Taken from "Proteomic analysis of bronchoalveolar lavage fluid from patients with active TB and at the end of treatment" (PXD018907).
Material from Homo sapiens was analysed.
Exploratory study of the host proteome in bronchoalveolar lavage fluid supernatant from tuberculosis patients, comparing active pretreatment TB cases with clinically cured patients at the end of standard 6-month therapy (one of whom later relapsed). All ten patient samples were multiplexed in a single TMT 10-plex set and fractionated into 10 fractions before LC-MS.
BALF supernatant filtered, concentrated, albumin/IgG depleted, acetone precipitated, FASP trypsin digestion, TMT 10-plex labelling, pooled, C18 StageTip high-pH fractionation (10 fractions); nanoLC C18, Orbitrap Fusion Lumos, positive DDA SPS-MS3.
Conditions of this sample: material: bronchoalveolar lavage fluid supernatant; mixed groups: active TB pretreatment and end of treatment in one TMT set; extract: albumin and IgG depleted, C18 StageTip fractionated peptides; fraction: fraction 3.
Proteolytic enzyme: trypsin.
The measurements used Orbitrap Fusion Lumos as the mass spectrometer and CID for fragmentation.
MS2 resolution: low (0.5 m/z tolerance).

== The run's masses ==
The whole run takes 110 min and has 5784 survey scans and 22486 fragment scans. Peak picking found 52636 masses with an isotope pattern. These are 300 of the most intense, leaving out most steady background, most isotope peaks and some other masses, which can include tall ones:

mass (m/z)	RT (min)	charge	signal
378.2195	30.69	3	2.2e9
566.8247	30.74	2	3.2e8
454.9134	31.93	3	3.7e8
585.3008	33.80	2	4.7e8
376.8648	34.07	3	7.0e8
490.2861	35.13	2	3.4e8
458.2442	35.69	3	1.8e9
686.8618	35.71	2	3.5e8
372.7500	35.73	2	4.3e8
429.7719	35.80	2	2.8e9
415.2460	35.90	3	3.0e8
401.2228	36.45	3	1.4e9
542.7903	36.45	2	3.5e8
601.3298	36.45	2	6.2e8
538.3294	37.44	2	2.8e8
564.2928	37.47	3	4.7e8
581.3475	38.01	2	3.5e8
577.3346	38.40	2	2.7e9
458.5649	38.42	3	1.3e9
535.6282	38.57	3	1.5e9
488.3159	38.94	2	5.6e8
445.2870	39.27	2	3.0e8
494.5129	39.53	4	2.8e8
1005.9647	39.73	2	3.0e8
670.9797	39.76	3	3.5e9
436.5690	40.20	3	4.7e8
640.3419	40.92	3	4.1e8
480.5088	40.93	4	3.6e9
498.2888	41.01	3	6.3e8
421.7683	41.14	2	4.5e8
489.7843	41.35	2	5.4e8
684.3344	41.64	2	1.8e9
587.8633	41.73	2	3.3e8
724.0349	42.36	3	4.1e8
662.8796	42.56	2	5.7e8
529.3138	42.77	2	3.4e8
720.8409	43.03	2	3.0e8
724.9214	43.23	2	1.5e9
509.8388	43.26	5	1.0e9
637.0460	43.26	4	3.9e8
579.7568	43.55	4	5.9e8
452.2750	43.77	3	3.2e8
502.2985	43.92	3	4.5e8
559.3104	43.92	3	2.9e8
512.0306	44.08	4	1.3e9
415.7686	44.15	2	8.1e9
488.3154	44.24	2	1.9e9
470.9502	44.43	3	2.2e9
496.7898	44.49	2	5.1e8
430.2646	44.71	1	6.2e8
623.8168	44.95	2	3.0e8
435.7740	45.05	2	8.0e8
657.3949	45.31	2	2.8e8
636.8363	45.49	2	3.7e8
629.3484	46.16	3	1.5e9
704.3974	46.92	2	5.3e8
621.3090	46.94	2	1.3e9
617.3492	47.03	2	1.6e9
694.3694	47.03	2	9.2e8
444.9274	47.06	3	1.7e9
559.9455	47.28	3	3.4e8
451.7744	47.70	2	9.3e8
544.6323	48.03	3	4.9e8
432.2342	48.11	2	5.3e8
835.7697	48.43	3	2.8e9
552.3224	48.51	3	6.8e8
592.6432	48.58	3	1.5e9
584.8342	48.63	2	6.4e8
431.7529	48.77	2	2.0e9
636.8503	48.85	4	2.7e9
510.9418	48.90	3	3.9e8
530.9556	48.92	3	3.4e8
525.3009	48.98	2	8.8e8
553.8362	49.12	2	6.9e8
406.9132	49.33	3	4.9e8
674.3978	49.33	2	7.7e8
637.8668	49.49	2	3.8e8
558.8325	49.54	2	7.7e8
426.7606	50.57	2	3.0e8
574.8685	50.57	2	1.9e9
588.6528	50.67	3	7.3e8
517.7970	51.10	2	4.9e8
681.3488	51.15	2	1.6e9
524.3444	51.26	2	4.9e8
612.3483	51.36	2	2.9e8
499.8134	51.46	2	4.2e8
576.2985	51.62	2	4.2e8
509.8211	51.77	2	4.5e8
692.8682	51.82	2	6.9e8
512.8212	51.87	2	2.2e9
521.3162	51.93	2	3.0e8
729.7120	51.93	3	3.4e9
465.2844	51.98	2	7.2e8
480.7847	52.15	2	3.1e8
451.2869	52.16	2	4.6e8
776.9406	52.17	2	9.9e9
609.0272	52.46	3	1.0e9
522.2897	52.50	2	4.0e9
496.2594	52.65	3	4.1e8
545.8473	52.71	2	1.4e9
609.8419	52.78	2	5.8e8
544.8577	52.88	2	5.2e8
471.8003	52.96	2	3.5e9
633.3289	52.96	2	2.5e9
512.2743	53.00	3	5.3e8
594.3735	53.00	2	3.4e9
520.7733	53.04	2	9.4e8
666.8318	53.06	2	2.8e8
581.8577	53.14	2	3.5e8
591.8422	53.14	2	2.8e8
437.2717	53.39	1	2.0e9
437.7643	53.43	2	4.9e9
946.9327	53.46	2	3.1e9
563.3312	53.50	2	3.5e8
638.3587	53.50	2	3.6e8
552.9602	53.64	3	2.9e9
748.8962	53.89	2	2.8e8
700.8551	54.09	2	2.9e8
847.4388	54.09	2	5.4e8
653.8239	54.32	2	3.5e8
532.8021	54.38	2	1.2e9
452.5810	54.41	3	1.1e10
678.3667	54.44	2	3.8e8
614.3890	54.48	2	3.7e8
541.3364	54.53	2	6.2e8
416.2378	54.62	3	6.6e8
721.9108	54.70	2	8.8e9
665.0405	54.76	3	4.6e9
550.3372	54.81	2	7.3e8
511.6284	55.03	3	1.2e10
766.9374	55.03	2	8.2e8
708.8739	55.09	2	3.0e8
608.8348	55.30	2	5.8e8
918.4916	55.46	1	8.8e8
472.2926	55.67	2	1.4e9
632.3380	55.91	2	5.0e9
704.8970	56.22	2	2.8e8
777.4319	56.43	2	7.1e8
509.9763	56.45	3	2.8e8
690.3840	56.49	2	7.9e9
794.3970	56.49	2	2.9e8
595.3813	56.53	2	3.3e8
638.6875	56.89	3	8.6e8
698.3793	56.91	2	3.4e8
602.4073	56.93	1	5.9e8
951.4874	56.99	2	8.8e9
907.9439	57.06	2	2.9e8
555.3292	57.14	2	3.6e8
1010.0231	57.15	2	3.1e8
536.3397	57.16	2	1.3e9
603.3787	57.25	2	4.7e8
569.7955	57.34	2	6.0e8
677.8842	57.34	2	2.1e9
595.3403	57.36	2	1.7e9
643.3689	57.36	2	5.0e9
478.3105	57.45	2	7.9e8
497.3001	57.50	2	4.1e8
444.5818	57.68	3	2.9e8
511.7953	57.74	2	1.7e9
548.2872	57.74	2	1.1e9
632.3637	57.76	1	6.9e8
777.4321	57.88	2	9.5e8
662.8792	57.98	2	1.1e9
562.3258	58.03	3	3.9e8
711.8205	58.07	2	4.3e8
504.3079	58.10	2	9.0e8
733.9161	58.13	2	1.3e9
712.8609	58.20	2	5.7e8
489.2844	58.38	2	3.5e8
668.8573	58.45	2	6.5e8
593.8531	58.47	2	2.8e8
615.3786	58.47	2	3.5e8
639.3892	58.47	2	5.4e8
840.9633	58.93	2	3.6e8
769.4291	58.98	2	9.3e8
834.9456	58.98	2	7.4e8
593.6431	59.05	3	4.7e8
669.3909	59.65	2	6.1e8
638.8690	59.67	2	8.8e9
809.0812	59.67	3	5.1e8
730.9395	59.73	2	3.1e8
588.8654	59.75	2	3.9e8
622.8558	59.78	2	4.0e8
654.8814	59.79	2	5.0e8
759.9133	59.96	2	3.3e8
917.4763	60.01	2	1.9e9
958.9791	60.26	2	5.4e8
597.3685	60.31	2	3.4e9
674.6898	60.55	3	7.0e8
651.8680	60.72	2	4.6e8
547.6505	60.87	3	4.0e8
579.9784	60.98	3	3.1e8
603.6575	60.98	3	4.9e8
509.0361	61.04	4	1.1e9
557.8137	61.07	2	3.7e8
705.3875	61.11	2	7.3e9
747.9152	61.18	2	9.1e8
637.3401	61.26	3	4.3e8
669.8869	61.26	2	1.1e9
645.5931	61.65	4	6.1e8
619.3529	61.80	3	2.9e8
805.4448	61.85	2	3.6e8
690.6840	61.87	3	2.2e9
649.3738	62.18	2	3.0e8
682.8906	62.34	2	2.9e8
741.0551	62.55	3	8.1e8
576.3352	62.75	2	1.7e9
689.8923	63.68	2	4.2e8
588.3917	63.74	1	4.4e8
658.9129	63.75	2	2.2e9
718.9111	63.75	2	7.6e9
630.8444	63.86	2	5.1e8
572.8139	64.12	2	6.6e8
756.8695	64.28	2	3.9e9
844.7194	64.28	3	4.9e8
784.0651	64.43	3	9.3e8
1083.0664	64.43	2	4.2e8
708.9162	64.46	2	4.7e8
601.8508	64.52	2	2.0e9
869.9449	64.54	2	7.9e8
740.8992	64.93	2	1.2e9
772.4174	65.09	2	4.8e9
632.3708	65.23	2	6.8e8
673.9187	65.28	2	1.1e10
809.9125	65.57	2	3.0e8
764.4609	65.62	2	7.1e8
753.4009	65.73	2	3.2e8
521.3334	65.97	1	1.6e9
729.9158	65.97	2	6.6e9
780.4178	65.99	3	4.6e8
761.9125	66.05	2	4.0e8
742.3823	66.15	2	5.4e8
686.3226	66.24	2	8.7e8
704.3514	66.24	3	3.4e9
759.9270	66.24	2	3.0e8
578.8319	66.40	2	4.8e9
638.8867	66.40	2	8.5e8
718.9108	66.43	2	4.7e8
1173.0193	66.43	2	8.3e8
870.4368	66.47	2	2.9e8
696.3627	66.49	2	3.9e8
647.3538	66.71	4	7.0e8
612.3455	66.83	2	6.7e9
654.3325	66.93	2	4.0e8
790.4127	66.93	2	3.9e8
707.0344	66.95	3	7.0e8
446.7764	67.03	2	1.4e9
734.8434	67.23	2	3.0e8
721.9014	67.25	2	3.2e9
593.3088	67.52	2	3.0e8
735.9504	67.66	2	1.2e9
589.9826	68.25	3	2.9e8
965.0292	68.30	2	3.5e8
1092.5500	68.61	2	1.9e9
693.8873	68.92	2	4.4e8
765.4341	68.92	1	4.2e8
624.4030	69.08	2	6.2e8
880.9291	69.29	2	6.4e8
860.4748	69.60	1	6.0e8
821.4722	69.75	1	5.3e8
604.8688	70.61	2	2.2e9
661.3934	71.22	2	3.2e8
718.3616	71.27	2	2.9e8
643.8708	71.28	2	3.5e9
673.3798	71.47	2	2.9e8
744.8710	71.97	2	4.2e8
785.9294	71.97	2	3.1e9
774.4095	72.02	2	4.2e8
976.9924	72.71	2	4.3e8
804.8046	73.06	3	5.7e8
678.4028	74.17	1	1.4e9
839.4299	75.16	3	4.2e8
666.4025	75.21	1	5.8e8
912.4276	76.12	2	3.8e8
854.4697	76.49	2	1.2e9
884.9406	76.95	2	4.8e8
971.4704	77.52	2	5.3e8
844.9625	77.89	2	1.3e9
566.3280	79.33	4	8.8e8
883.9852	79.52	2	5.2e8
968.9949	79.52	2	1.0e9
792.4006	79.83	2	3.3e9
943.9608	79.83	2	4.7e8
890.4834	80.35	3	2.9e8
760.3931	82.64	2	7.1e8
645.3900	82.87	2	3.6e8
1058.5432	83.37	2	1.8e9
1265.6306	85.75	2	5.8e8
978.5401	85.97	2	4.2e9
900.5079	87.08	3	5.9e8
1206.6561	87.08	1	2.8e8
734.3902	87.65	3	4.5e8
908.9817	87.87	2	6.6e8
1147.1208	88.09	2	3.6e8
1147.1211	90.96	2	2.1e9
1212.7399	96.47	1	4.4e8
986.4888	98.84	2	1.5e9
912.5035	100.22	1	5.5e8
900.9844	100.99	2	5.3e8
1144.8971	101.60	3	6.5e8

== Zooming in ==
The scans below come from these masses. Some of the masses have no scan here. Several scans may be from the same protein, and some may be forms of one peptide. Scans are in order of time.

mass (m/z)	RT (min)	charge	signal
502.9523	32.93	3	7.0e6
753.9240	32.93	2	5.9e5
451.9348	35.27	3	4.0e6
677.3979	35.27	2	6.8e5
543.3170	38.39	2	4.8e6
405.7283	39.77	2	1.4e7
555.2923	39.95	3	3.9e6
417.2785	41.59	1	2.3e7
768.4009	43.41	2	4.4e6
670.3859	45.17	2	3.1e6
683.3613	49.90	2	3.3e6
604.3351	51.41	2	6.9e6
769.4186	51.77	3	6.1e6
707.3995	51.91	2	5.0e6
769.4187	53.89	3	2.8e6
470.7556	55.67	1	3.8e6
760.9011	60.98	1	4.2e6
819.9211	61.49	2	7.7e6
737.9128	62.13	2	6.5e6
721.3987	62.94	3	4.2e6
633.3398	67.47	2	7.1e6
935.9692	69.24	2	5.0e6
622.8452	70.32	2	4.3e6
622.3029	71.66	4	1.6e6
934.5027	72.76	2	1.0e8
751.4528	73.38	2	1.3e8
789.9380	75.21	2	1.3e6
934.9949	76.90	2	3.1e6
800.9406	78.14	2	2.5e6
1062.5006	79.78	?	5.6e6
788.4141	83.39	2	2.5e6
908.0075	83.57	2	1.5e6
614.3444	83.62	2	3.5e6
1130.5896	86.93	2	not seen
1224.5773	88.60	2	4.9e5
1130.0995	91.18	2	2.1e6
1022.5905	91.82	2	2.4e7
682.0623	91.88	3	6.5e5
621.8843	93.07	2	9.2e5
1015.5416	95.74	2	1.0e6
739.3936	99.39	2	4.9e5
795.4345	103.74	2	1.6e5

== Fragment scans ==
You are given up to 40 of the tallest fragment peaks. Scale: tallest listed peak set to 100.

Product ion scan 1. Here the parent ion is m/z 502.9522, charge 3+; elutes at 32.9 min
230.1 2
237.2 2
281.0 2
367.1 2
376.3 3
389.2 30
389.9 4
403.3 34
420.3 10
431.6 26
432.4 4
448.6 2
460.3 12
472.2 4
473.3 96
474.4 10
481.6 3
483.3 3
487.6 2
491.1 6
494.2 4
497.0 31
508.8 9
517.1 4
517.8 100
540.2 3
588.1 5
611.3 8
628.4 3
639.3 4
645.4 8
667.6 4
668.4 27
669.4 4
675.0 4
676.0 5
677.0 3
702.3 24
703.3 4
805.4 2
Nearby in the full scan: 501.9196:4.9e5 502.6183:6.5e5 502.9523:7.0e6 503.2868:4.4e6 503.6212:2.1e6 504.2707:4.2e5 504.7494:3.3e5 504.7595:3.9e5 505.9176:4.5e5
Peptide call: [TMT6plex]-PGVGAGHGGDPK[TMT6plex] 99%
Source protein: Immortalization up-regulated protein (IMUP, Q9GZP8)
Fragment assignments: y1 376.3 | y2 473.3 | y4 645.4 | y5 702.3 | y6²⁺ 420.3 | y7²⁺ 448.6 | b3 483.3 | b4 540.2 | b5 611.3 | b6 668.4 | b7 805.4 | b7²⁺ 403.3 | b8²⁺ 431.6 | b9²⁺ 460.3 | b10²⁺ 517.8 | b10-H2O²⁺ 508.8 | precursor-H2O³⁺ 497.0 | y2 isotope 474.4 | b6 isotope 669.4 | y5 isotope 703.3

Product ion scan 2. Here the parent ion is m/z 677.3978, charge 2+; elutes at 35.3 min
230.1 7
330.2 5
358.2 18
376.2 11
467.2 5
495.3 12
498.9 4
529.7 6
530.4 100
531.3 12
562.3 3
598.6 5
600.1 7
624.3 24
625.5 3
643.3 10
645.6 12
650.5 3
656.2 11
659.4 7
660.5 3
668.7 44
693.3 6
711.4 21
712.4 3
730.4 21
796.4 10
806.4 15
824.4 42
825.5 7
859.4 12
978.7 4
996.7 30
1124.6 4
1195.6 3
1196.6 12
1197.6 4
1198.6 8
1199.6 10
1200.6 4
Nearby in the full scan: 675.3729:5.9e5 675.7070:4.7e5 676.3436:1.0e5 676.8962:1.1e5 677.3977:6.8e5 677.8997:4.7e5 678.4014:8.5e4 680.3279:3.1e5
Peptide call: [TMT6plex]-QHESIPGK[TMT6plex] 99%
Source protein: Immortalization up-regulated protein (IMUP, Q9GZP8)
Fragment assignments: y1 376.2 | y3 530.4 | y4 643.3 | y5 730.4 | y6 859.4 | y7 996.7 | y7²⁺ 498.9 | b1 358.2 | b2 495.3 | b3 624.3 | b4 711.4 | b5 824.4 | b4-H2O 693.3 | b5-H2O 806.4 | a1 330.2 | a2 467.2 | a5 796.4 | precursor-H2O²⁺ 668.7 | y3 isotope 531.3 | b5 isotope 825.5

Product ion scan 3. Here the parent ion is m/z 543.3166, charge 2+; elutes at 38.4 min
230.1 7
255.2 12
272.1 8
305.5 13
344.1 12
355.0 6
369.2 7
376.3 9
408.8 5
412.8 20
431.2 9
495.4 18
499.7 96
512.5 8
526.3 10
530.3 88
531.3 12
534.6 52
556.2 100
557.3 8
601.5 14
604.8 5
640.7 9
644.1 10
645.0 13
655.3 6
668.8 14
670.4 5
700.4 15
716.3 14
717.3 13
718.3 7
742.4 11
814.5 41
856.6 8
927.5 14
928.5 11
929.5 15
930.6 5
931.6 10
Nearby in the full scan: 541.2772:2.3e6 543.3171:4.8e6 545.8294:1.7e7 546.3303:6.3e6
Peptide call: [TMT6plex]-NSLGVNPR 99%
Source protein: Plastin-2 (LCP1, P13796)
Fragment assignments: y2 272.1 | y6 655.3 | y7 742.4 | b1 344.1 | b2 431.2 | b4 601.5 | b5 700.4 | b6 814.5 | y2-NH3 255.2 | y3-NH3 369.2 | b3-H2O 526.3 | precursor-H2O²⁺ 534.6

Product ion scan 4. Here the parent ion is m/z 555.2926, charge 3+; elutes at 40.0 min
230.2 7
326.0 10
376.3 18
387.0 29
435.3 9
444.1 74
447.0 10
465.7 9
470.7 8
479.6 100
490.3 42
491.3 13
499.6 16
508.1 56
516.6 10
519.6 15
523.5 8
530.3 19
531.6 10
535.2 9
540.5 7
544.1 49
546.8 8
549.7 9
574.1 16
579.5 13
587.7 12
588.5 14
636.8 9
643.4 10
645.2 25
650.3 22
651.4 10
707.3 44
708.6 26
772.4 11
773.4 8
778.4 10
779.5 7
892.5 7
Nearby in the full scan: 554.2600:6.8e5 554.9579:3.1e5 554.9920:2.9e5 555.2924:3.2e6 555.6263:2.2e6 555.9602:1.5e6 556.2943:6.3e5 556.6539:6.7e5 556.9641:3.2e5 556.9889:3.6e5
Peptide call: [TMT6plex]-YHLENAGC[Carbamidomethyl]NK[TMT6plex] 99%
Source protein: Plastin-2 (LCP1, P13796)
Fragment assignments: y1 376.3 | y2 490.3 | y3 650.3 | y4 707.3 | y5 778.4 | y6 892.5 | y6²⁺ 447.0 | b2 530.3 | b3 643.4 | b4 772.4 | b4²⁺ 387.0 | b5²⁺ 444.1 | b6²⁺ 479.6 | b7²⁺ 508.1 | b8²⁺ 587.7 | precursor-H2O³⁺ 549.7 | y2 isotope 491.3 | y3 isotope 651.4 | y5 isotope 779.5

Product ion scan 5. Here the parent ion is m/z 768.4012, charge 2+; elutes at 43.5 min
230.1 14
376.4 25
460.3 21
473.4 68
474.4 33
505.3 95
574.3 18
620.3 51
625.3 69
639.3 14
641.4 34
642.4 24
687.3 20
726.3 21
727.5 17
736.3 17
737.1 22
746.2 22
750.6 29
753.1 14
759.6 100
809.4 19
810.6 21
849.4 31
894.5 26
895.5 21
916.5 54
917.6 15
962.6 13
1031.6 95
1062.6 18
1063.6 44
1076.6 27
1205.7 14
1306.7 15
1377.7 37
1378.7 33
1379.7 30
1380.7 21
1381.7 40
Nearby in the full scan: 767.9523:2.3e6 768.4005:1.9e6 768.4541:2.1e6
Peptide call: [TMT6plex]-TENLNDDEK[TMT6plex] 99%
Source protein: Plastin-2 (LCP1, P13796)
Fragment assignments: y1 376.4 | y2 505.3 | y3 620.3 | y5 849.4 | y6 962.6 | y7 1076.6 | y8 1205.7 | b2 460.3 | b3 574.3 | b4 687.3 | b6 916.5 | b7 1031.6 | precursor-H2O²⁺ 759.6 | b6 isotope 917.6

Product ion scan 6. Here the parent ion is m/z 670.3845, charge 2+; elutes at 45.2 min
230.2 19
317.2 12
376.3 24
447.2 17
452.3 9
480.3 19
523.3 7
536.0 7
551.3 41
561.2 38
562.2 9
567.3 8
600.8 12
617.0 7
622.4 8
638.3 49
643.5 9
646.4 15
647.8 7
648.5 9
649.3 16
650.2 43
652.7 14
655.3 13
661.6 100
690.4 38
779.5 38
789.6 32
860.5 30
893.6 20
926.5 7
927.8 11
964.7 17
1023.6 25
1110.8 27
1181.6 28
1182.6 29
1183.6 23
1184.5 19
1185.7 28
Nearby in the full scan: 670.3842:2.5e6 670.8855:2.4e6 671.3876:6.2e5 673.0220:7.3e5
Peptide call: [TMT6plex]-SYAVENAK[TMT6plex] 99%
Source protein: Tryptophan--tRNA ligase, cytoplasmic (WARS1, P23381)
Fragment assignments: y1 376.3 | y2 447.2 | y3 561.2 | y4 690.4 | y5 789.6 | y6 860.5 | y7 1023.6 | b1 317.2 | b2 480.3 | b3 551.3 | b4 650.2 | b5 779.5 | b6 893.6 | b7 964.7 | a2 452.3 | a3 523.3 | a4 622.4 | precursor-H2O²⁺ 661.6 | y3 isotope 562.2

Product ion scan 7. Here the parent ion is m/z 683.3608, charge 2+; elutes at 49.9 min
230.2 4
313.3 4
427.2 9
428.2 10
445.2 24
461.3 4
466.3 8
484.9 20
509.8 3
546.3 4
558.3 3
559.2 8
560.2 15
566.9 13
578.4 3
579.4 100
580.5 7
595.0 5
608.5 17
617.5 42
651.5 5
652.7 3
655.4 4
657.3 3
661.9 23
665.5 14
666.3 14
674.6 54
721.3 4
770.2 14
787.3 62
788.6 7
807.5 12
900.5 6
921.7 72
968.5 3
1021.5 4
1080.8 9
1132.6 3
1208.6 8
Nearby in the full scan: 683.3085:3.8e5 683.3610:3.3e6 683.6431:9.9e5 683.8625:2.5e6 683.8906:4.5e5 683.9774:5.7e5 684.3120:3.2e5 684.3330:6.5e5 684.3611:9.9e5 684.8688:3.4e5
Peptide call: [TMT6plex]-HVIPMNPNTN 99%
Source protein: Plastin-2 (LCP1, P13796)
Fragment assignments: y4 445.2 | y5 559.2 | y7 787.3 | y8 900.5 | b2 466.3 | b3 579.4 | b5 807.5 | b6 921.7 | b6²⁺ 461.3 | b7²⁺ 509.8 | b8 1132.6 | b8²⁺ 566.9 | b9²⁺ 617.5 | y4-H2O 427.2 | y4-NH3 428.2 | y7-NH3 770.2 | b9-H2O²⁺ 608.5 | precursor-H2O²⁺ 674.6 | b3 isotope 580.5

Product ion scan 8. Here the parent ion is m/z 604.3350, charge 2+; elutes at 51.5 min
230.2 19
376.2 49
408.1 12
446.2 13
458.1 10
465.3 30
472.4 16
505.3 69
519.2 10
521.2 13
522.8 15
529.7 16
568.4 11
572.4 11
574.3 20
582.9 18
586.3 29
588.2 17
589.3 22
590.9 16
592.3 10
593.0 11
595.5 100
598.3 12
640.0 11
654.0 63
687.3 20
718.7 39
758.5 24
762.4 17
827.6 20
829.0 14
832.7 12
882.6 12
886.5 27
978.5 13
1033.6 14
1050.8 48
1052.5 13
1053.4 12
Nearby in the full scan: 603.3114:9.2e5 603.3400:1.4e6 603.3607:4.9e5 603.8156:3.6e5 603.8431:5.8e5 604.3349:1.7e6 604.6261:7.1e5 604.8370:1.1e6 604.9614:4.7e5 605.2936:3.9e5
Peptide call: [TMT6plex]-SEQLAQFR 99%
Source protein: Carbonic anhydrase 1 (CA1, P00915)
Fragment assignments: y4 521.2 | y6 762.4 | b2 446.2 | b3 574.3 | b4 687.3 | b5 758.5 | b6 886.5 | b7 1033.6 | precursor-H2O²⁺ 595.5

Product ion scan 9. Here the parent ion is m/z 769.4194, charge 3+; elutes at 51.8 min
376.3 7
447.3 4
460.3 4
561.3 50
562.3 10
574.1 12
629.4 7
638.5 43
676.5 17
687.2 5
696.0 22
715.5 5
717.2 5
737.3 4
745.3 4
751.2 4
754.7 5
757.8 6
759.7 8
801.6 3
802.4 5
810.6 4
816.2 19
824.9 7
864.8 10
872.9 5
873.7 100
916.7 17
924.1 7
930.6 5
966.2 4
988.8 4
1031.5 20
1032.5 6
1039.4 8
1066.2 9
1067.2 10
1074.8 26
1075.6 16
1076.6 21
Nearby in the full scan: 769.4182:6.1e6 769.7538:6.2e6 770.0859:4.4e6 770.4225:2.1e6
Relative to scan 5, the neutral mass is about 770.45 Da heavier. The peaks in common include scan 5's b2, b7 and y1.
Peptide call: [TMT6plex]-TENLNDDEK[TMT6plex]LN[Deamidated]NAK[TMT6plex] 80% or [TMT6plex]-TENLNDDEK[TMT6plex]LNN[Deamidated]AK[TMT6plex] 20%
Localization is not certain.
Source protein: Plastin-2 (LCP1, P13796)
Fragment assignments (top candidate): y1 376.3 | y2 447.3 | y3 561.3 | y4 676.5 | y7²⁺ 638.5 | y8²⁺ 696.0 | y10²⁺ 810.6 | y12²⁺ 924.1 | y13²⁺ 988.8 | b2 460.3 | b7 1031.5 | b9²⁺ 759.7 | b10²⁺ 816.2 | b11²⁺ 873.7 | b12²⁺ 930.6 | b13²⁺ 966.2 | y7-H2O²⁺ 629.4 | y6²⁺ or b3 574.1 | y3 isotope 562.3 | b7 isotope 1032.5

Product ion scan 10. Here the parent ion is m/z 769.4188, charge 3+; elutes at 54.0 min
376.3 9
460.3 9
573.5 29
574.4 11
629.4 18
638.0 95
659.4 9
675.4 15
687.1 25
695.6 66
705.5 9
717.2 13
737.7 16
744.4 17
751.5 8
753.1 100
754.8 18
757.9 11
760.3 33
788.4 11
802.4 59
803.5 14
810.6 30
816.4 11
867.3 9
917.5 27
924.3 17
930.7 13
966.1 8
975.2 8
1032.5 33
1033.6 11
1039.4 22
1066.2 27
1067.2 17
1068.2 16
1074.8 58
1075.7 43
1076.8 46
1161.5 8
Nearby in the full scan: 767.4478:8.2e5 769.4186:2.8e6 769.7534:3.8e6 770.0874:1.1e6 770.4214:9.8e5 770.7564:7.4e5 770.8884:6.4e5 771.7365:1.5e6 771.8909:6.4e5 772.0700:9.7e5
Peptide call: [TMT6plex]-TENLN[Deamidated]DDEK[TMT6plex]LNNAK[TMT6plex] 99%
Source protein: Plastin-2 (LCP1, P13796)
Fragment assignments: y1 376.3 | y4 675.4 | y5 788.4 | y6²⁺ 573.5 | y7²⁺ 638.0 | y8²⁺ 695.6 | y9²⁺ 753.1 | y10²⁺ 810.6 | y11²⁺ 867.3 | y12²⁺ 924.3 | b2 460.3 | b5 802.4 | b6 917.5 | b7 1032.5 | b8 1161.5 | b9²⁺ 760.3 | b10²⁺ 816.4 | b12²⁺ 930.7 | b13²⁺ 966.1 | a4 or y13³⁺ 659.4 | b5 isotope 803.5 | b7 isotope 1033.6

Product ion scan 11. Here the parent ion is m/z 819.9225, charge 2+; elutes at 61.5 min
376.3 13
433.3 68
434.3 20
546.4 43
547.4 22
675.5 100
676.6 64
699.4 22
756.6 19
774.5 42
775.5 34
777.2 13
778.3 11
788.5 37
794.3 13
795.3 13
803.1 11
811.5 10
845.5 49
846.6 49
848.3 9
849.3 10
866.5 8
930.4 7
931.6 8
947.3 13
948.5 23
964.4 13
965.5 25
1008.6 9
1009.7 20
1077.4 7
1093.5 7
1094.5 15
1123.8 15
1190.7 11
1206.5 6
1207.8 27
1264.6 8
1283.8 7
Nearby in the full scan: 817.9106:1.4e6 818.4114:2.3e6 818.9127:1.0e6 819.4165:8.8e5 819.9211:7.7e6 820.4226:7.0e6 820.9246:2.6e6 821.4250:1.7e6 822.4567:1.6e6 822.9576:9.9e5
Peptide call: LENC[Carbamidomethyl]NYAVELGK[TMT6plex] 90% or IENC[Carbamidomethyl]NYAVELGK[TMT6plex] 10%
Leucine and isoleucine cannot be told apart here.
Source protein: Plastin-2 (LCP1, P13796) (or a close relative)
Fragment assignments (top candidate): y1 376.3 | y2 433.3 | y3 546.4 | y4 675.5 | y5 774.5 | y6 845.5 | y7 1008.6 | b6 794.3 | b8 964.4 | b9 1093.5 | b10 1206.5 | y9-H2O 1264.6 | b6-NH3 777.2 | b7-NH3 848.3 | b8-NH3 947.3 | y2 isotope 434.3

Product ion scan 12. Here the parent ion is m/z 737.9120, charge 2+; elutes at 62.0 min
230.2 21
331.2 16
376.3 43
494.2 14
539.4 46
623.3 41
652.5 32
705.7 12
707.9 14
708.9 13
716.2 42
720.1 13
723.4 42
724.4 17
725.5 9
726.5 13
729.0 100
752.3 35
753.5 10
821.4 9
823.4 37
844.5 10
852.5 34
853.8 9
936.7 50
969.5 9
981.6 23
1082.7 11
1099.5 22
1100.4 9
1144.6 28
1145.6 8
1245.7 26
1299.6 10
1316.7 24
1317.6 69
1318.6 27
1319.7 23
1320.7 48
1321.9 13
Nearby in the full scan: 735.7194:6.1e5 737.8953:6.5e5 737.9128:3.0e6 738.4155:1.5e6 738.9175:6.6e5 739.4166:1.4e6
Peptide call: [TMT6plex]-TYEEALYK[TMT6plex] 99%
Source protein: Anterior gradient protein 2 homolog (AGR2, O95994)
Fragment assignments: y1 376.3 | y2 539.4 | y3 652.5 | y4 723.4 | y5 852.5 | y6 981.6 | y7 1144.6 | b1 331.2 | b2 494.2 | b3 623.3 | b4 752.3 | b5 823.4 | b6 936.7 | b7 1099.5 | precursor-H2O²⁺ 729.0 | y4 isotope 724.4 | b4 isotope 753.5 | b7 isotope 1100.4 | y7 isotope 1145.6

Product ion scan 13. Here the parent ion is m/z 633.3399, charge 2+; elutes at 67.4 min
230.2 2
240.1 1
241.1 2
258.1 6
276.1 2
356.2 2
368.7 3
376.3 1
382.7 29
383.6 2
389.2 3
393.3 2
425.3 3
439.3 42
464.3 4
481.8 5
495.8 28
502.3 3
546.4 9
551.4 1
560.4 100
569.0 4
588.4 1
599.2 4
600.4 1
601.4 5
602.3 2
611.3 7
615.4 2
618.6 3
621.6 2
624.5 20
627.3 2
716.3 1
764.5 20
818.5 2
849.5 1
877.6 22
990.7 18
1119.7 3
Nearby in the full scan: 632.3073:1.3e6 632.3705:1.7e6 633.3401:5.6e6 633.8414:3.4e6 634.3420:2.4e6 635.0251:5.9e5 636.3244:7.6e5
Peptide call: [TMT6plex]-AYYHLLEQ 99%
Source protein: Plastin-2 (LCP1, P13796)
Fragment assignments: y2 276.1 | y3 389.2 | y4 502.3 | b2 464.3 | b3 627.3 | b4 764.5 | b4²⁺ 382.7 | b5 877.6 | b5²⁺ 439.3 | b6 990.7 | b6²⁺ 495.8 | b7 1119.7 | b7²⁺ 560.4 | y2-H2O 258.1 | y5-H2O 621.6 | a3 599.2 | precursor-H2O²⁺ 624.5

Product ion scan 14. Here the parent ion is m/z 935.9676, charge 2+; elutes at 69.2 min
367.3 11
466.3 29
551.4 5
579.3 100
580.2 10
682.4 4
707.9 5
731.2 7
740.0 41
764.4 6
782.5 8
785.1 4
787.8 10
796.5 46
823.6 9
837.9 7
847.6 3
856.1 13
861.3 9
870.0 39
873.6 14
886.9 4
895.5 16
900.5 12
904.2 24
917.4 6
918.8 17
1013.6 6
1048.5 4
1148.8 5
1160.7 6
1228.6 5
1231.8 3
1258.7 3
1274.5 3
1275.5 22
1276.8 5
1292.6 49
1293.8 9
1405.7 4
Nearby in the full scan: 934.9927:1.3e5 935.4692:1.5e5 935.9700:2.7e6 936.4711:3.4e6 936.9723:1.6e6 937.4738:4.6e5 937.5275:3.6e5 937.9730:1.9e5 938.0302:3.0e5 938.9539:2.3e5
Against scan 7, the neutral mass is about 505.21 Da heavier. Recurring here: that scan's b2 and b3. Shifted by that mass, divided by the ion's charge: that scan's b9²⁺ to 870.0 (b13²⁺ here), y7 to 1292.6 (y11 here), y8 to 1405.7 (y12 here).
Peptide call: [TMT6plex]-HVIPM[Oxidation]NPNTNDLFN 95%
Source protein: Plastin-2 (LCP1, P13796)
Fragment assignments: y9 1048.5 | y11 1292.6 | y12 1405.7 | b1 367.3 | b2 466.3 | b3 579.3 | b5 823.6 | b8 1148.8 | b10²⁺ 682.4 | b11²⁺ 740.0 | b12²⁺ 796.5 | b13²⁺ 870.0 | y8-NH3 917.4 | y11-H2O 1274.5 | y11-NH3 1275.5 | a3 551.4 | b3 isotope 580.2 | y11 isotope 1293.8

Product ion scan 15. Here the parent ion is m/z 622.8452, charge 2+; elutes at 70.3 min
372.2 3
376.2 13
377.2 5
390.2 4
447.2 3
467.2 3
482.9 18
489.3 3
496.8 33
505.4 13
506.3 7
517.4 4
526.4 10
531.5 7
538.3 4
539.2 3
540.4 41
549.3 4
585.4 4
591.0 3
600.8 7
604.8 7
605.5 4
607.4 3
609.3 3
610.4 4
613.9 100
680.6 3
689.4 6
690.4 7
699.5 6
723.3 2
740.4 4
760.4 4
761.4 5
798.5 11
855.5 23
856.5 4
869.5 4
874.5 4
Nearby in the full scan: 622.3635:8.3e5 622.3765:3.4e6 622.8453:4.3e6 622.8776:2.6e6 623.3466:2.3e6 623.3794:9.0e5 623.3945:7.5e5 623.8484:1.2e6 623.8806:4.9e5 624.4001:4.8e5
Peptide call: [TMT6plex]-EIINVGHSF 98%
Source protein: Carbonic anhydrase 1 (CA1, P00915)
Fragment assignments: y3 390.2 | y4 447.2 | b3 585.4 | b4 699.5 | b5 798.5 | b6 855.5 | b7²⁺ 496.8 | b8²⁺ 540.4 | y3-H2O 372.2 | y8-NH3 869.5 | precursor-H2O²⁺ 613.9 | b6 isotope 856.5

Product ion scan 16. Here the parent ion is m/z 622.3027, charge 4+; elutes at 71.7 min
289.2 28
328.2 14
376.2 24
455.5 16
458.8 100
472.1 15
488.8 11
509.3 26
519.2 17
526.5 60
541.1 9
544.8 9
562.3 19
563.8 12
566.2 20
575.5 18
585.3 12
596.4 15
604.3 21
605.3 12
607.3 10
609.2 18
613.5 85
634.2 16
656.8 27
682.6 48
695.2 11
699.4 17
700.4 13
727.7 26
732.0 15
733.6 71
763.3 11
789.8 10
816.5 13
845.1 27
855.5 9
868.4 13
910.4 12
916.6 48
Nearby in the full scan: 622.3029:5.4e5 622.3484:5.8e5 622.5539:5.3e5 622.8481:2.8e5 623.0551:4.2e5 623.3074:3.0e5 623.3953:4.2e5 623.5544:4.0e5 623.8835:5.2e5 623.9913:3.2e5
Against scan 15, this peptide measures about 1241.51 Da heavier. Shared peaks include scan 15's b3, b4 and b6.
Peptide call: [TMT6plex]-EIINVGHSFHVNFEDN[Deamidated]DNR 80% or [TMT6plex]-EIINVGHSFHVNFEDNDN[Deamidated]R 10%
Localization is not certain.
Source protein: Carbonic anhydrase 1 (CA1, P00915)
Fragment assignments (top candidate): y2 289.2 | y4 519.2 | y5 634.2 | y6 763.3 | y7 910.4 | y9²⁺ 562.3 | y13²⁺ 816.5 | y14²⁺ 845.1 | b3 585.3 | b4 699.4 | b6 855.5 | b10²⁺ 682.6 | b11²⁺ 732.0 | b12³⁺ 526.5 | b17³⁺ 733.6

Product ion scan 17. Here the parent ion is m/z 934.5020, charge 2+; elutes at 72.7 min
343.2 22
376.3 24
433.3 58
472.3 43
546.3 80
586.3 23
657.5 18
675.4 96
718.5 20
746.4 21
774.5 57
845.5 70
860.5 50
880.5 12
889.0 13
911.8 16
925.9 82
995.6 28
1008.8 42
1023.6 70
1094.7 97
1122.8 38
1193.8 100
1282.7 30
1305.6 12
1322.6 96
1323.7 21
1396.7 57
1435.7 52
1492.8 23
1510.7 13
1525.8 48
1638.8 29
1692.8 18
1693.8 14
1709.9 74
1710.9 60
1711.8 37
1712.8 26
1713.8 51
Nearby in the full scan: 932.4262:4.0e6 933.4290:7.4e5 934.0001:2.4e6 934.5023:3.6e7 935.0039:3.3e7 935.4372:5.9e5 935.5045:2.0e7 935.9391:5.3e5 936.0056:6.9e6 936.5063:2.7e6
Compared with scan 11, the neutral mass is about 229.16 Da heavier. The peaks in common include scan 11's y1, y2, y3, y4, y5, y6 and y7. Shifted by that mass: scan 11's b6 to 1023.6, b9 to 1322.6, b10 to 1435.7.
Peptide call: [TMT6plex]-LENC[Carbamidomethyl]NYAVELGK[TMT6plex] 60% or [TMT6plex]-IENC[Carbamidomethyl]NYAVELGK[TMT6plex] 35%
Leucine and isoleucine cannot be told apart here.
Source protein: Plastin-2 (LCP1, P13796) (or a close relative)
Fragment assignments (top candidate): y1 376.3 | y2 433.3 | y3 546.3 | y4 675.4 | y5 774.5 | y6 845.5 | y7 1008.8 | y8 1122.8 | y9 1282.7 | y10 1396.7 | y11 1525.8 | b1 343.2 | b2 472.3 | b3 586.3 | b4 746.4 | b5 860.5 | b6 1023.6 | b7 1094.7 | b9 1322.6 | b10 1435.7 | b11 1492.8 | y4-H2O 657.5 | b9-NH3 1305.6 | a4 718.5 | precursor-H2O²⁺ 925.9 | b9 isotope 1323.7

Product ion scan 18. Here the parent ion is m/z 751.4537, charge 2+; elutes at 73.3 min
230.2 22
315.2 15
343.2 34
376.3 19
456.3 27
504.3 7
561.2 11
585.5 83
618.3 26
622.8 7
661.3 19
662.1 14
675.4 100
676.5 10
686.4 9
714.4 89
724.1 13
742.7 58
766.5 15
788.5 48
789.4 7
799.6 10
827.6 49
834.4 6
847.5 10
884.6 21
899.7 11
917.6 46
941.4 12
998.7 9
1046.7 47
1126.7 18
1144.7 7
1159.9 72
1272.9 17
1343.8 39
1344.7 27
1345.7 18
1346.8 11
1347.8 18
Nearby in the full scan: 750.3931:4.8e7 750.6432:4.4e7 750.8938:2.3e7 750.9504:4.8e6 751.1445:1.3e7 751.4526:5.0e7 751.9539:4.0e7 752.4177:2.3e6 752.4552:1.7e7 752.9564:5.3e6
Peptide call: [TMT6plex]-ILEEIGGGQK[TMT6plex] 99%
Source protein: Plastin-2 (LCP1, P13796)
Fragment assignments: y1 376.3 | y2 504.3 | y3 561.2 | y4 618.3 | y5 675.4 | y6 788.5 | y7 917.6 | y8 1046.7 | y9 1159.9 | b1 343.2 | b2 456.3 | b3 585.5 | b4 714.4 | b5 827.6 | b6 884.6 | b7 941.4 | b8 998.7 | b9 1126.7 | a1 315.2 | a4 686.4 | a5 799.6 | precursor-H2O²⁺ 742.7 | y5 isotope 676.5 | y6 isotope 789.4

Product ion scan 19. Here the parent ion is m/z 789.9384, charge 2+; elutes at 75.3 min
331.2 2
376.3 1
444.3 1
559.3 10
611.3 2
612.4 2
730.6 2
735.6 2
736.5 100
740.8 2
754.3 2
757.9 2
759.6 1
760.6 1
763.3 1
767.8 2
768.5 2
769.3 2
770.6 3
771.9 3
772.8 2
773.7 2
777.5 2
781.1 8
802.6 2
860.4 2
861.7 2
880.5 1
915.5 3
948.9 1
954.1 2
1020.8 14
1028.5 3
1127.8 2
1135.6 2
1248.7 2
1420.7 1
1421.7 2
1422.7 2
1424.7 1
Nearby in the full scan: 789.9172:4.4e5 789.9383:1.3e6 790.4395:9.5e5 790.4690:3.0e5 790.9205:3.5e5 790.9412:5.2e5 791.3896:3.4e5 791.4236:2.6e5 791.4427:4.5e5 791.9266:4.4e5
Peptide call: [TMT6plex]-TLDGGELIVNYR 99%
Source protein: Galactose mutarotase (GALM, Q96C23)
Fragment assignments: y6 777.5 | y9 1020.8 | b3 559.3 | b6 802.6 | b7 915.5 | b8 1028.5 | precursor-H2O²⁺ 781.1

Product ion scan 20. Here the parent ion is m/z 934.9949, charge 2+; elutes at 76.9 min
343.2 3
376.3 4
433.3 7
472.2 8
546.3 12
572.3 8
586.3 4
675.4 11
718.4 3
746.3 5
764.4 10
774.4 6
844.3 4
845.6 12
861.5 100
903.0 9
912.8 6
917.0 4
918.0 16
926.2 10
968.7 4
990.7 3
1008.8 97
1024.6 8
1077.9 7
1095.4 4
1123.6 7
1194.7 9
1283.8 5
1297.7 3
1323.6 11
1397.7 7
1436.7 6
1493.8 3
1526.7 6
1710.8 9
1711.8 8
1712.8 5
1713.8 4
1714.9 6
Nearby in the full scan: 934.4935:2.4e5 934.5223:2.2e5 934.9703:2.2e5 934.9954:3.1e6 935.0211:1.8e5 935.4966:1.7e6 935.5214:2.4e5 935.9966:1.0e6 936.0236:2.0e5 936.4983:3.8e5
Against scan 11, the neutral mass is about 230.14 Da heavier. Shared peaks include that scan's y1, y2, y3, y4, y5, y6 and y7. Shifted by that mass: scan 11's b6 to 1024.6, b8 to 1194.7, b9 to 1323.6, b10 to 1436.7.
Peptide call: [TMT6plex]-LENC[Carbamidomethyl]N[Deamidated]YAVELGK[TMT6plex] 90% or [TMT6plex]-IENC[Carbamidomethyl]N[Deamidated]YAVELGK[TMT6plex] 10%
Leucine and isoleucine cannot be told apart here.
Source protein: Plastin-2 (LCP1, P13796) (or a close relative)
Fragment assignments (top candidate): y1 376.3 | y2 433.3 | y3 546.3 | y4 675.4 | y5 774.4 | y6 845.6 | y7 1008.8 | y8 1123.6 | y9 1283.8 | y10 1397.7 | y11 1526.7 | y11²⁺ 764.4 | b1 343.2 | b2 472.2 | b3 586.3 | b4 746.3 | b5 861.5 | b6 1024.6 | b7 1095.4 | b8 1194.7 | b9 1323.6 | b10 1436.7 | b11 1493.8 | b5-NH3 844.3 | a4 718.4 | precursor-H2O²⁺ 926.2

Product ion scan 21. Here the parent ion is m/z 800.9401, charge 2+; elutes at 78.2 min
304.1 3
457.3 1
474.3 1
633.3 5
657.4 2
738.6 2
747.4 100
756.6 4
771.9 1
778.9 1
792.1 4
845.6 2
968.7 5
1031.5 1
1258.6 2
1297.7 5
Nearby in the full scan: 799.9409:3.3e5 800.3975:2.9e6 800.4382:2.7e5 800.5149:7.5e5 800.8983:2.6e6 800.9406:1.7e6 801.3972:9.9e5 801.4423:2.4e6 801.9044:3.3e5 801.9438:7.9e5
Peptide call: [TMT6plex]-INLSVPDTIDER 99%
Source protein: Plastin-2 (LCP1, P13796) (or a close relative)
Fragment assignments: y2 304.1 | y5 633.3 | y7 845.6 | y9 1031.5 | y11 1258.6 | b2 457.3 | b4 657.4 | b5 756.6 | b7 968.7 | b10 1297.7 | precursor-H2O²⁺ 792.1

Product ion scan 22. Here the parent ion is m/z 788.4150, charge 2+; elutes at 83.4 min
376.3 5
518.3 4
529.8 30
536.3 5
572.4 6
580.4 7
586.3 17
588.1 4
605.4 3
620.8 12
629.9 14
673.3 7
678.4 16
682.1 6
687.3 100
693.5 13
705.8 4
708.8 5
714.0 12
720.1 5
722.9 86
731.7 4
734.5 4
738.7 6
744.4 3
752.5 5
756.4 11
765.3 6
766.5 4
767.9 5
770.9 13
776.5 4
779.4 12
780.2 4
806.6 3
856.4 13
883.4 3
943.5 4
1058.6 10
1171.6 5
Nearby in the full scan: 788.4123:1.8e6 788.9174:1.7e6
Peptide call: [TMT6plex]-VNHLYSDLSDAL 99%
Source protein: Plastin-2 (LCP1, P13796)
Fragment assignments: y5 518.3 | y8 883.4 | b3 580.4 | b4 693.5 | b5 856.4 | b6 943.5 | b7 1058.6 | b7²⁺ 529.8 | b8 1171.6 | b8²⁺ 586.3 | b9²⁺ 629.9 | b10²⁺ 687.3 | b11²⁺ 722.9 | b10-H2O²⁺ 678.4 | b11-H2O²⁺ 714.0 | precursor-H2O²⁺ 779.4

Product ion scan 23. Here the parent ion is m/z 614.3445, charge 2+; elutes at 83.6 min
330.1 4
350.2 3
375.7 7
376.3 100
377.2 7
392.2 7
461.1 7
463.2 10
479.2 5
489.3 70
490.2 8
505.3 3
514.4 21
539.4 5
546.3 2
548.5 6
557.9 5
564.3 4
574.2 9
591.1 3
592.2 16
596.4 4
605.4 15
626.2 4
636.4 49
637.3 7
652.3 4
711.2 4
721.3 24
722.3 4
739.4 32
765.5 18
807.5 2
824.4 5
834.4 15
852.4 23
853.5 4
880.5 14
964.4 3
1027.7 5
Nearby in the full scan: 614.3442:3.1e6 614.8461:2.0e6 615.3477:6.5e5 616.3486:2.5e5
Peptide call: ISFDEFIK[TMT6plex] 99%
Source protein: Plastin-2 (LCP1, P13796)
Fragment assignments: y1 376.3 | y2 489.3 | y3 636.4 | y4 765.5 | y5 880.5 | y6²⁺ 514.4 | y7²⁺ 557.9 | b4 463.2 | b5 592.2 | b6 739.4 | b7 852.4 | b3-H2O 330.1 | b5-H2O 574.2 | b6-H2O 721.3 | b7-H2O 834.4 | a5 564.3 | precursor-H2O²⁺ 605.4 | y1 isotope 377.2 | y2 isotope 490.2 | y3 isotope 637.3 | b6-H2O isotope 722.3 | b7 isotope 853.5

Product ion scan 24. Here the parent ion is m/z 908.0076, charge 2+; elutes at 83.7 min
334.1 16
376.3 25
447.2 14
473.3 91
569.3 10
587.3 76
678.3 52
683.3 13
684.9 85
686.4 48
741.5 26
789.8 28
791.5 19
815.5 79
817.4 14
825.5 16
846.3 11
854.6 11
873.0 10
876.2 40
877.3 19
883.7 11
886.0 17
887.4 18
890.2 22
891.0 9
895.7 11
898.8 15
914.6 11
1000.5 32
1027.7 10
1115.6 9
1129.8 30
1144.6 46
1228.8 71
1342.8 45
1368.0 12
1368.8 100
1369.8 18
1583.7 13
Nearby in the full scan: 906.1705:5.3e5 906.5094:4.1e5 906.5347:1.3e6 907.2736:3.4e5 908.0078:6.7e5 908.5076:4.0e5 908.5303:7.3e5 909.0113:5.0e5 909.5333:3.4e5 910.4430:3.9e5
Peptide call: VYALPEDLVEVNPK[TMT6plex] 99%
Source protein: Plastin-2 (LCP1, P13796)
Fragment assignments: y1 376.3 | y2 473.3 | y3 587.3 | y4 686.4 | y5 815.5 | y6 914.6 | y7 1027.7 | y10 1368.8 | y10²⁺ 684.9 | y11²⁺ 741.5 | b3 334.1 | b4 447.2 | b9 1000.5 | b11 1228.8 | b12 1342.8 | y3-H2O 569.3 | precursor-H2O²⁺ 898.8 | y10 isotope 1369.8

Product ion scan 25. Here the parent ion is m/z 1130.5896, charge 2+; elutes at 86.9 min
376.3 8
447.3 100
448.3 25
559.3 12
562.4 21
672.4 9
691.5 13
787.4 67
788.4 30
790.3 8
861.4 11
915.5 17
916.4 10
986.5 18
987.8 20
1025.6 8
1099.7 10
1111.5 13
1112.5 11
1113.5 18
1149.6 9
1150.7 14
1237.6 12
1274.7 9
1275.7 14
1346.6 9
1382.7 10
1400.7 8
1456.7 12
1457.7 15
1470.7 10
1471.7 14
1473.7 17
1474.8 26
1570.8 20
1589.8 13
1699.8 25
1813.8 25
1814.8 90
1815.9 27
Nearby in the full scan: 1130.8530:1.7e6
Relative to scan 6, this peptide measures about 920.41 Da heavier. Recurring here: scan 6's y1 and y2. Moved by the same mass: scan 6's b6 to 1813.8 (b14 here).
Peptide call: [TMT6plex]-DLTLDQAYSYAVEN[Deamidated]AK[TMT6plex] 99%
Source protein: Tryptophan--tRNA ligase, cytoplasmic (WARS1, P23381)
Fragment assignments: y1 376.3 | y2 447.3 | y3 562.4 | y4 691.5 | y5 790.3 | y6 861.4 | y8 1111.5 | y9 1274.7 | y11 1473.7 | b3 559.3 | b4 672.4 | b5 787.4 | b6 915.5 | b7 986.5 | b8 1149.6 | b11 1470.7 | b14 1813.8 | y11-NH3 1456.7 | y12-H2O 1570.8 | b10-NH3 1382.7 | y2 isotope 448.3 | b5 isotope 788.4 | b6 isotope 916.4 | y8 isotope 1112.5

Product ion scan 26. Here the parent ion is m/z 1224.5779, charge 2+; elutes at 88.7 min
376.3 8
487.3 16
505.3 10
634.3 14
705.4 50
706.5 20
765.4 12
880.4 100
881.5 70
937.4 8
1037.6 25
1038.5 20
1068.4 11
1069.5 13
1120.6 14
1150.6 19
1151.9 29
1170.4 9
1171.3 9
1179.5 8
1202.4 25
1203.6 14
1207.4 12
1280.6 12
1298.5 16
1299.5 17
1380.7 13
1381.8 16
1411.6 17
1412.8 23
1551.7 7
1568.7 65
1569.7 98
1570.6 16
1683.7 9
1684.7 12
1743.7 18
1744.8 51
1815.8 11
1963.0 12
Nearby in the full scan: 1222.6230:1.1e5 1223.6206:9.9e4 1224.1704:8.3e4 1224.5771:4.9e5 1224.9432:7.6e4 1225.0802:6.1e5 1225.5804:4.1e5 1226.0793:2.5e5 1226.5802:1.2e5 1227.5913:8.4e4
Peptide call: [TMT6plex]-QEFMDGMTELGC[Carbamidomethyl]DSIEK[TMT6plex] 99%
Source protein: DCN1-like protein 1 (DCUN1D1, Q96GG9)
Fragment assignments: y1 376.3 | y2 505.3 | y4 705.4 | y7 1037.6 | y8 1150.6 | y10 1380.7 | y12 1568.7 | y13 1683.7 | b2 487.3 | b3 634.3 | b4 765.4 | b5 880.4 | b6 937.4 | b7 1068.4 | b9 1298.5 | b10 1411.6 | b13 1743.7 | y12-NH3 1551.7 | b9-H2O 1280.6 | y4 isotope 706.5 | b5 isotope 881.5 | y7 isotope 1038.5

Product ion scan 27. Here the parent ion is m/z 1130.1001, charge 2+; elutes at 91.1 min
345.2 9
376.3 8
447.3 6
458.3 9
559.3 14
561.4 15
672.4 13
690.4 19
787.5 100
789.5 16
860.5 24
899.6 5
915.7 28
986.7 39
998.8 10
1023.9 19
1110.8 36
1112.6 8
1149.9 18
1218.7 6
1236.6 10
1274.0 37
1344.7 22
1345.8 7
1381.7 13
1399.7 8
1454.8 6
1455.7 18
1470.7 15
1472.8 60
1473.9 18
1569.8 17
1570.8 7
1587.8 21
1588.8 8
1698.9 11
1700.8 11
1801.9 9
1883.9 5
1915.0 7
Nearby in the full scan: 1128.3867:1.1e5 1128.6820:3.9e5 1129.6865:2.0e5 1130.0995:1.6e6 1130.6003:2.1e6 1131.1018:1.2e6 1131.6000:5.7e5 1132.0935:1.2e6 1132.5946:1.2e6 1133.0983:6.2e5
Against scan 25, this peptide measures about 0.98 Da lighter. Shared peaks include scan 25's b3, b4, b5, b6, b7, b11, y1 and y2.
Peptide call: [TMT6plex]-DLTLDQAYSYAVENAK[TMT6plex] 99%
Source protein: Tryptophan--tRNA ligase, cytoplasmic (WARS1, P23381)
Fragment assignments: y1 376.3 | y2 447.3 | y3 561.4 | y4 690.4 | y5 789.5 | y6 860.5 | y8 1110.8 | y10 1344.7 | y11 1472.8 | y12 1587.8 | y13 1700.8 | y14 1801.9 | y15 1915.0 | b1 345.2 | b2 458.3 | b3 559.3 | b4 672.4 | b5 787.5 | b6 915.7 | b7 986.7 | b9 1236.6 | b10 1399.7 | b11 1470.7 | b12 1569.8 | b13 1698.9 | b15 1883.9 | y11-H2O 1454.8 | y11-NH3 1455.7 | b9-H2O 1218.7 | b10-H2O 1381.7 | y10 isotope 1345.8 | y11 isotope 1473.9 | y12 isotope 1588.8

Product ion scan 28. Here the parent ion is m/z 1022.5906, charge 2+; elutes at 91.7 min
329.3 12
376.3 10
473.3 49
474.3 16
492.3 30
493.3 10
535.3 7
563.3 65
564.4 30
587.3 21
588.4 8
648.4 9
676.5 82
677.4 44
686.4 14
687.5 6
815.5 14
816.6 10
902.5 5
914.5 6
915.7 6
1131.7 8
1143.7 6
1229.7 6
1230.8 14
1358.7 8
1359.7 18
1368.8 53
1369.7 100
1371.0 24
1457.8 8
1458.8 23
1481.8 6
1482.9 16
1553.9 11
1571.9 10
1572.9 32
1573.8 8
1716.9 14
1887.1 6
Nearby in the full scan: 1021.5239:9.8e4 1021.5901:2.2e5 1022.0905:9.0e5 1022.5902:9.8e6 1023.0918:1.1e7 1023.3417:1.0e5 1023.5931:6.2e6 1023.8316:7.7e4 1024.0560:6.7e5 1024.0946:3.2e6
Relative to scan 24, this peptide measures about 229.17 Da heavier. Shared peaks include that scan's y1, y2, y3, y4, y5, y6 and y10. Moved by the same mass: that scan's b3 to 563.3, b4 to 676.5, b9 to 1229.7, b11 to 1457.8, b12 to 1571.9.
Peptide call: [TMT6plex]-VYALPEDLVEVNPK[TMT6plex] 99%
Source protein: Plastin-2 (LCP1, P13796)
Fragment assignments: y1 376.3 | y2 473.3 | y3 587.3 | y4 686.4 | y5 815.5 | y6 914.5 | y10 1368.8 | y11 1481.8 | b1 329.3 | b2 492.3 | b3 563.3 | b4 676.5 | b6 902.5 | b9 1229.7 | b10 1358.7 | b11 1457.8 | b12 1571.9 | b12-H2O 1553.9 | a3 535.3 | a4 648.4 | b2 isotope 493.3 | b3 isotope 564.4 | y3 isotope 588.4 | b4 isotope 677.4 | y4 isotope 687.5

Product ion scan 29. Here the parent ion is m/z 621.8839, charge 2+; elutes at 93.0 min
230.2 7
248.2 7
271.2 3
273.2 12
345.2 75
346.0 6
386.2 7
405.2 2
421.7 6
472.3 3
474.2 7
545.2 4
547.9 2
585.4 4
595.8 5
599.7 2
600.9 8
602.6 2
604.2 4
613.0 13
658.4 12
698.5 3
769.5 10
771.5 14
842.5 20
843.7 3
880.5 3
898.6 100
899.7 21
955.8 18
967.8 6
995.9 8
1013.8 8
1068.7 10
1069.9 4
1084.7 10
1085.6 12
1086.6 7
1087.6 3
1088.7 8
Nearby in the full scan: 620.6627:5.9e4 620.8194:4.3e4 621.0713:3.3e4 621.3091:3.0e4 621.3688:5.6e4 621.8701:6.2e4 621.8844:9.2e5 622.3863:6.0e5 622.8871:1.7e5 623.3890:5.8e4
Peptide call: [TMT6plex]-N[Deamidated]EALIALLR 99%
Source protein: Plastin-2 (LCP1, P13796)
Fragment assignments: y4 472.3 | y5 585.4 | y6 698.5 | y7 769.5 | y8 898.6 | b1 345.2 | b2 474.2 | b3 545.2 | b4 658.4 | b5 771.5 | b6 842.5 | b7 955.8 | b8 1068.7 | y2-NH3 271.2 | y8-H2O 880.5 | precursor-H2O²⁺ 613.0 | b6 isotope 843.7 | y8 isotope 899.7 | b8 isotope 1069.9

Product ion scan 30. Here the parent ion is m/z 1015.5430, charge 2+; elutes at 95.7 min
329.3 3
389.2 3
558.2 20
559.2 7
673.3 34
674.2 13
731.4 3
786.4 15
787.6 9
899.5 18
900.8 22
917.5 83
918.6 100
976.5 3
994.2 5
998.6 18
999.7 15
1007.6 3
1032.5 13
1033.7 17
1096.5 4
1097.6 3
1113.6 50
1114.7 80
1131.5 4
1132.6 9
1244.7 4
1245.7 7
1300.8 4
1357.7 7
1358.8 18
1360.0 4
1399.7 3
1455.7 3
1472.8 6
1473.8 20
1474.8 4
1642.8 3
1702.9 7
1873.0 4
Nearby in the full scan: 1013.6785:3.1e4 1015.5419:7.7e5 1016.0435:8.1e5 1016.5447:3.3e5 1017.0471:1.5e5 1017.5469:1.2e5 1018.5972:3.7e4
Peptide call: [TMT6plex]-VNDDIIVN[Deamidated]WVNETLR 99%
Source protein: Plastin-2 (LCP1, P13796)
Fragment assignments: y3 389.2 | y6 731.4 | y7 917.5 | y8 1032.5 | y9 1131.5 | y10 1244.7 | y11 1357.7 | y12 1472.8 | b1 329.3 | b3 558.2 | b4 673.3 | b5 786.4 | b6 899.5 | b7 998.6 | b8 1113.6 | y12-NH3 1455.7 | b8-NH3 1096.5 | b3 isotope 559.2 | b4 isotope 674.2 | b5 isotope 787.6 | b8-NH3 isotope 1097.6

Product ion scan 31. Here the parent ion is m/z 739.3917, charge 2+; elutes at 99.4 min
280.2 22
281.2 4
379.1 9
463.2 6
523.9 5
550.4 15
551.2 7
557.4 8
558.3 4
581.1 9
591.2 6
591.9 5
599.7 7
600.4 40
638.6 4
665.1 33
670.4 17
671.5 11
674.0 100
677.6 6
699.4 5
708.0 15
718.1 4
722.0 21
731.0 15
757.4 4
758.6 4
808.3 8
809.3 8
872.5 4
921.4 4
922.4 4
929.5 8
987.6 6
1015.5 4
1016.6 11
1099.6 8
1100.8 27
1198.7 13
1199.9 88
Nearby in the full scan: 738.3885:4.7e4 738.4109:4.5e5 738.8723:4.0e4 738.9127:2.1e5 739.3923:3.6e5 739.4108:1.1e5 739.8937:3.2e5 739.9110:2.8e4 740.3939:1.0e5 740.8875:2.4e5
Peptide call: [TMT6plex]-LDVLSNDLVM[Oxidation]N 80%
Source protein: Fructose-1,6-bisphosphatase 1 (FBP1, P09467), if the peptide is right
Fragment assignments: y2 280.2 | y3 379.1 | y7 808.3 | y8 921.4 | b3 557.4 | b4 670.4 | b5 757.4 | b8 1099.6 | b9 1198.7 | b3 isotope 558.3

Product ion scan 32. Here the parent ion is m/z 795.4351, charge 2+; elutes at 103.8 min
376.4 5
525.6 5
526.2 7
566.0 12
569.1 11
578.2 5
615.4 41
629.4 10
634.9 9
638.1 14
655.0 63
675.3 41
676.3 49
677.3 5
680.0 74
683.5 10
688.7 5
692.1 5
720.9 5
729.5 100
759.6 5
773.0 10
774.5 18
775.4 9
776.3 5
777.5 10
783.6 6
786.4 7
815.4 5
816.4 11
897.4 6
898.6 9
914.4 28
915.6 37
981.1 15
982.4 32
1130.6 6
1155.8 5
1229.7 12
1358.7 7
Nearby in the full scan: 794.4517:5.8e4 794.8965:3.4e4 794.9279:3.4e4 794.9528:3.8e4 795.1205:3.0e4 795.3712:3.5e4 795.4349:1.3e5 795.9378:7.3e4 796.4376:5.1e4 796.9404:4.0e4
Against scan 28, this peptide measures about 454.31 Da lighter. The peaks in common include that scan's b4, b9 and b10. Shifted by that mass: that scan's y10 to 914.4 (y8 here).
Peptide call: [TMT6plex]-VYALPEDLVEVN 90%
Source protein: Plastin-2 (LCP1, P13796)
Fragment assignments: y8 914.4 | b4 676.3 | b8 1130.6 | b9 1229.7 | b10 1358.7 | y8-NH3 897.4 | precursor-H2O²⁺ 786.4 | b4 isotope 677.3

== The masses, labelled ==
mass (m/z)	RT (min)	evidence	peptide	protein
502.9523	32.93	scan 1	[TMT6plex]-PGVGAGHGGDPK[TMT6plex]	IMUP
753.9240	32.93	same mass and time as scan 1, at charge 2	[TMT6plex]-PGVGAGHGGDPK[TMT6plex]	IMUP
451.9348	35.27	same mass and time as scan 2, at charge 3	[TMT6plex]-QHESIPGK[TMT6plex]	IMUP
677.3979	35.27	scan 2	[TMT6plex]-QHESIPGK[TMT6plex]	IMUP
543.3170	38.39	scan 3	[TMT6plex]-NSLGVNPR	LCP1
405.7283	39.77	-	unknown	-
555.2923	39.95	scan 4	[TMT6plex]-YHLENAGC[Carbamidomethyl]NK[TMT6plex]	LCP1
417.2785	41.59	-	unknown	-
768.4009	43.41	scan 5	[TMT6plex]-TENLNDDEK[TMT6plex]	LCP1
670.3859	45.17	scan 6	[TMT6plex]-SYAVENAK[TMT6plex]	WARS1
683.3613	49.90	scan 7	[TMT6plex]-HVIPMNPNTN	LCP1
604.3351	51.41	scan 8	[TMT6plex]-SEQLAQFR	CA1
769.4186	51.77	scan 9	[TMT6plex]-TENLNDDEK[TMT6plex]LN[Deamidated]NAK[TMT6plex] (site uncertain)	LCP1
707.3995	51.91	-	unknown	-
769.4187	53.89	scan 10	[TMT6plex]-TENLN[Deamidated]DDEK[TMT6plex]LNNAK[TMT6plex]	LCP1
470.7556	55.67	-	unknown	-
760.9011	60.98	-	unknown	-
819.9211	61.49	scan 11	LENC[Carbamidomethyl]NYAVELGK[TMT6plex]	LCP1 (or a close relative)
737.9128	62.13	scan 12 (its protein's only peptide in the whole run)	[TMT6plex]-TYEEALYK[TMT6plex]	AGR2 (rests on one peptide)
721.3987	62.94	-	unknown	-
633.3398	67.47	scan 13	[TMT6plex]-AYYHLLEQ	LCP1
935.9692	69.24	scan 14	[TMT6plex]-HVIPM[Oxidation]NPNTNDLFN	LCP1
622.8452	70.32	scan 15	[TMT6plex]-EIINVGHSF	CA1
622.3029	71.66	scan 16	[TMT6plex]-EIINVGHSFHVNFEDN[Deamidated]DNR (site uncertain)	CA1
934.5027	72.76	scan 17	[TMT6plex]-LENC[Carbamidomethyl]NYAVELGK[TMT6plex] (I or L uncertain)	LCP1 (or a close relative)
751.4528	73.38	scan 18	[TMT6plex]-ILEEIGGGQK[TMT6plex]	LCP1
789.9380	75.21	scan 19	[TMT6plex]-TLDGGELIVNYR	GALM
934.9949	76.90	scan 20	[TMT6plex]-LENC[Carbamidomethyl]N[Deamidated]YAVELGK[TMT6plex]	LCP1 (or a close relative)
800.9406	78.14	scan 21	[TMT6plex]-INLSVPDTIDER	LCP1 (or a close relative)
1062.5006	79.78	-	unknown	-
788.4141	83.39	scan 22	[TMT6plex]-VNHLYSDLSDAL	LCP1
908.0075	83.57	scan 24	VYALPEDLVEVNPK[TMT6plex]	LCP1
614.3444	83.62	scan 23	ISFDEFIK[TMT6plex]	LCP1
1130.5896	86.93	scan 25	[TMT6plex]-DLTLDQAYSYAVEN[Deamidated]AK[TMT6plex]	WARS1
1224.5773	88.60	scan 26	[TMT6plex]-QEFMDGMTELGC[Carbamidomethyl]DSIEK[TMT6plex]	DCUN1D1
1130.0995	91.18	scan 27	[TMT6plex]-DLTLDQAYSYAVENAK[TMT6plex]	WARS1
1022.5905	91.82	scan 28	[TMT6plex]-VYALPEDLVEVNPK[TMT6plex]	LCP1
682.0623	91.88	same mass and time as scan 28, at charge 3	[TMT6plex]-VYALPEDLVEVNPK[TMT6plex]	LCP1
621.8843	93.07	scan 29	[TMT6plex]-N[Deamidated]EALIALLR	LCP1
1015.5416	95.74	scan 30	[TMT6plex]-VNDDIIVN[Deamidated]WVNETLR	LCP1
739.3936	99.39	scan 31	[TMT6plex]-LDVLSNDLVM[Oxidation]N (uncertain)	FBP1, if the peptide is right
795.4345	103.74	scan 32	[TMT6plex]-VYALPEDLVEVN	LCP1

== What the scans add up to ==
- Scans 1 and 2: 2 peptides of Immortalization up-regulated protein (IMUP, Q9GZP8). These scans cover residues 16-27 and 75-82 of its 106 residues.
- Scans 3, 4, 5, 7, 9, 10, 11, 13, 14, 17, 18, 20, 21, 22, 23, 24, 28, 29, 30 and 32: 16 peptides of Plastin-2 (LCP1, P13796). These scans cover residues 69-76, 142-155, 167-178, 245-253, 276-285, 298-305, 405-424, 457-468, 506-530, 571-584 and 597-610 of its 627 residues. 2 of the peptides could also come from a close relative.
- Scans 6, 25 and 27: 2 peptides of Tryptophan--tRNA ligase, cytoplasmic (WARS1, P23381). These scans cover residues 205-220 of its 471 residues.
- Scans 8, 15 and 16: 3 peptides of Carbonic anhydrase 1 (CA1, P00915). These scans cover residues 59-77 and 221-228 of its 261 residues.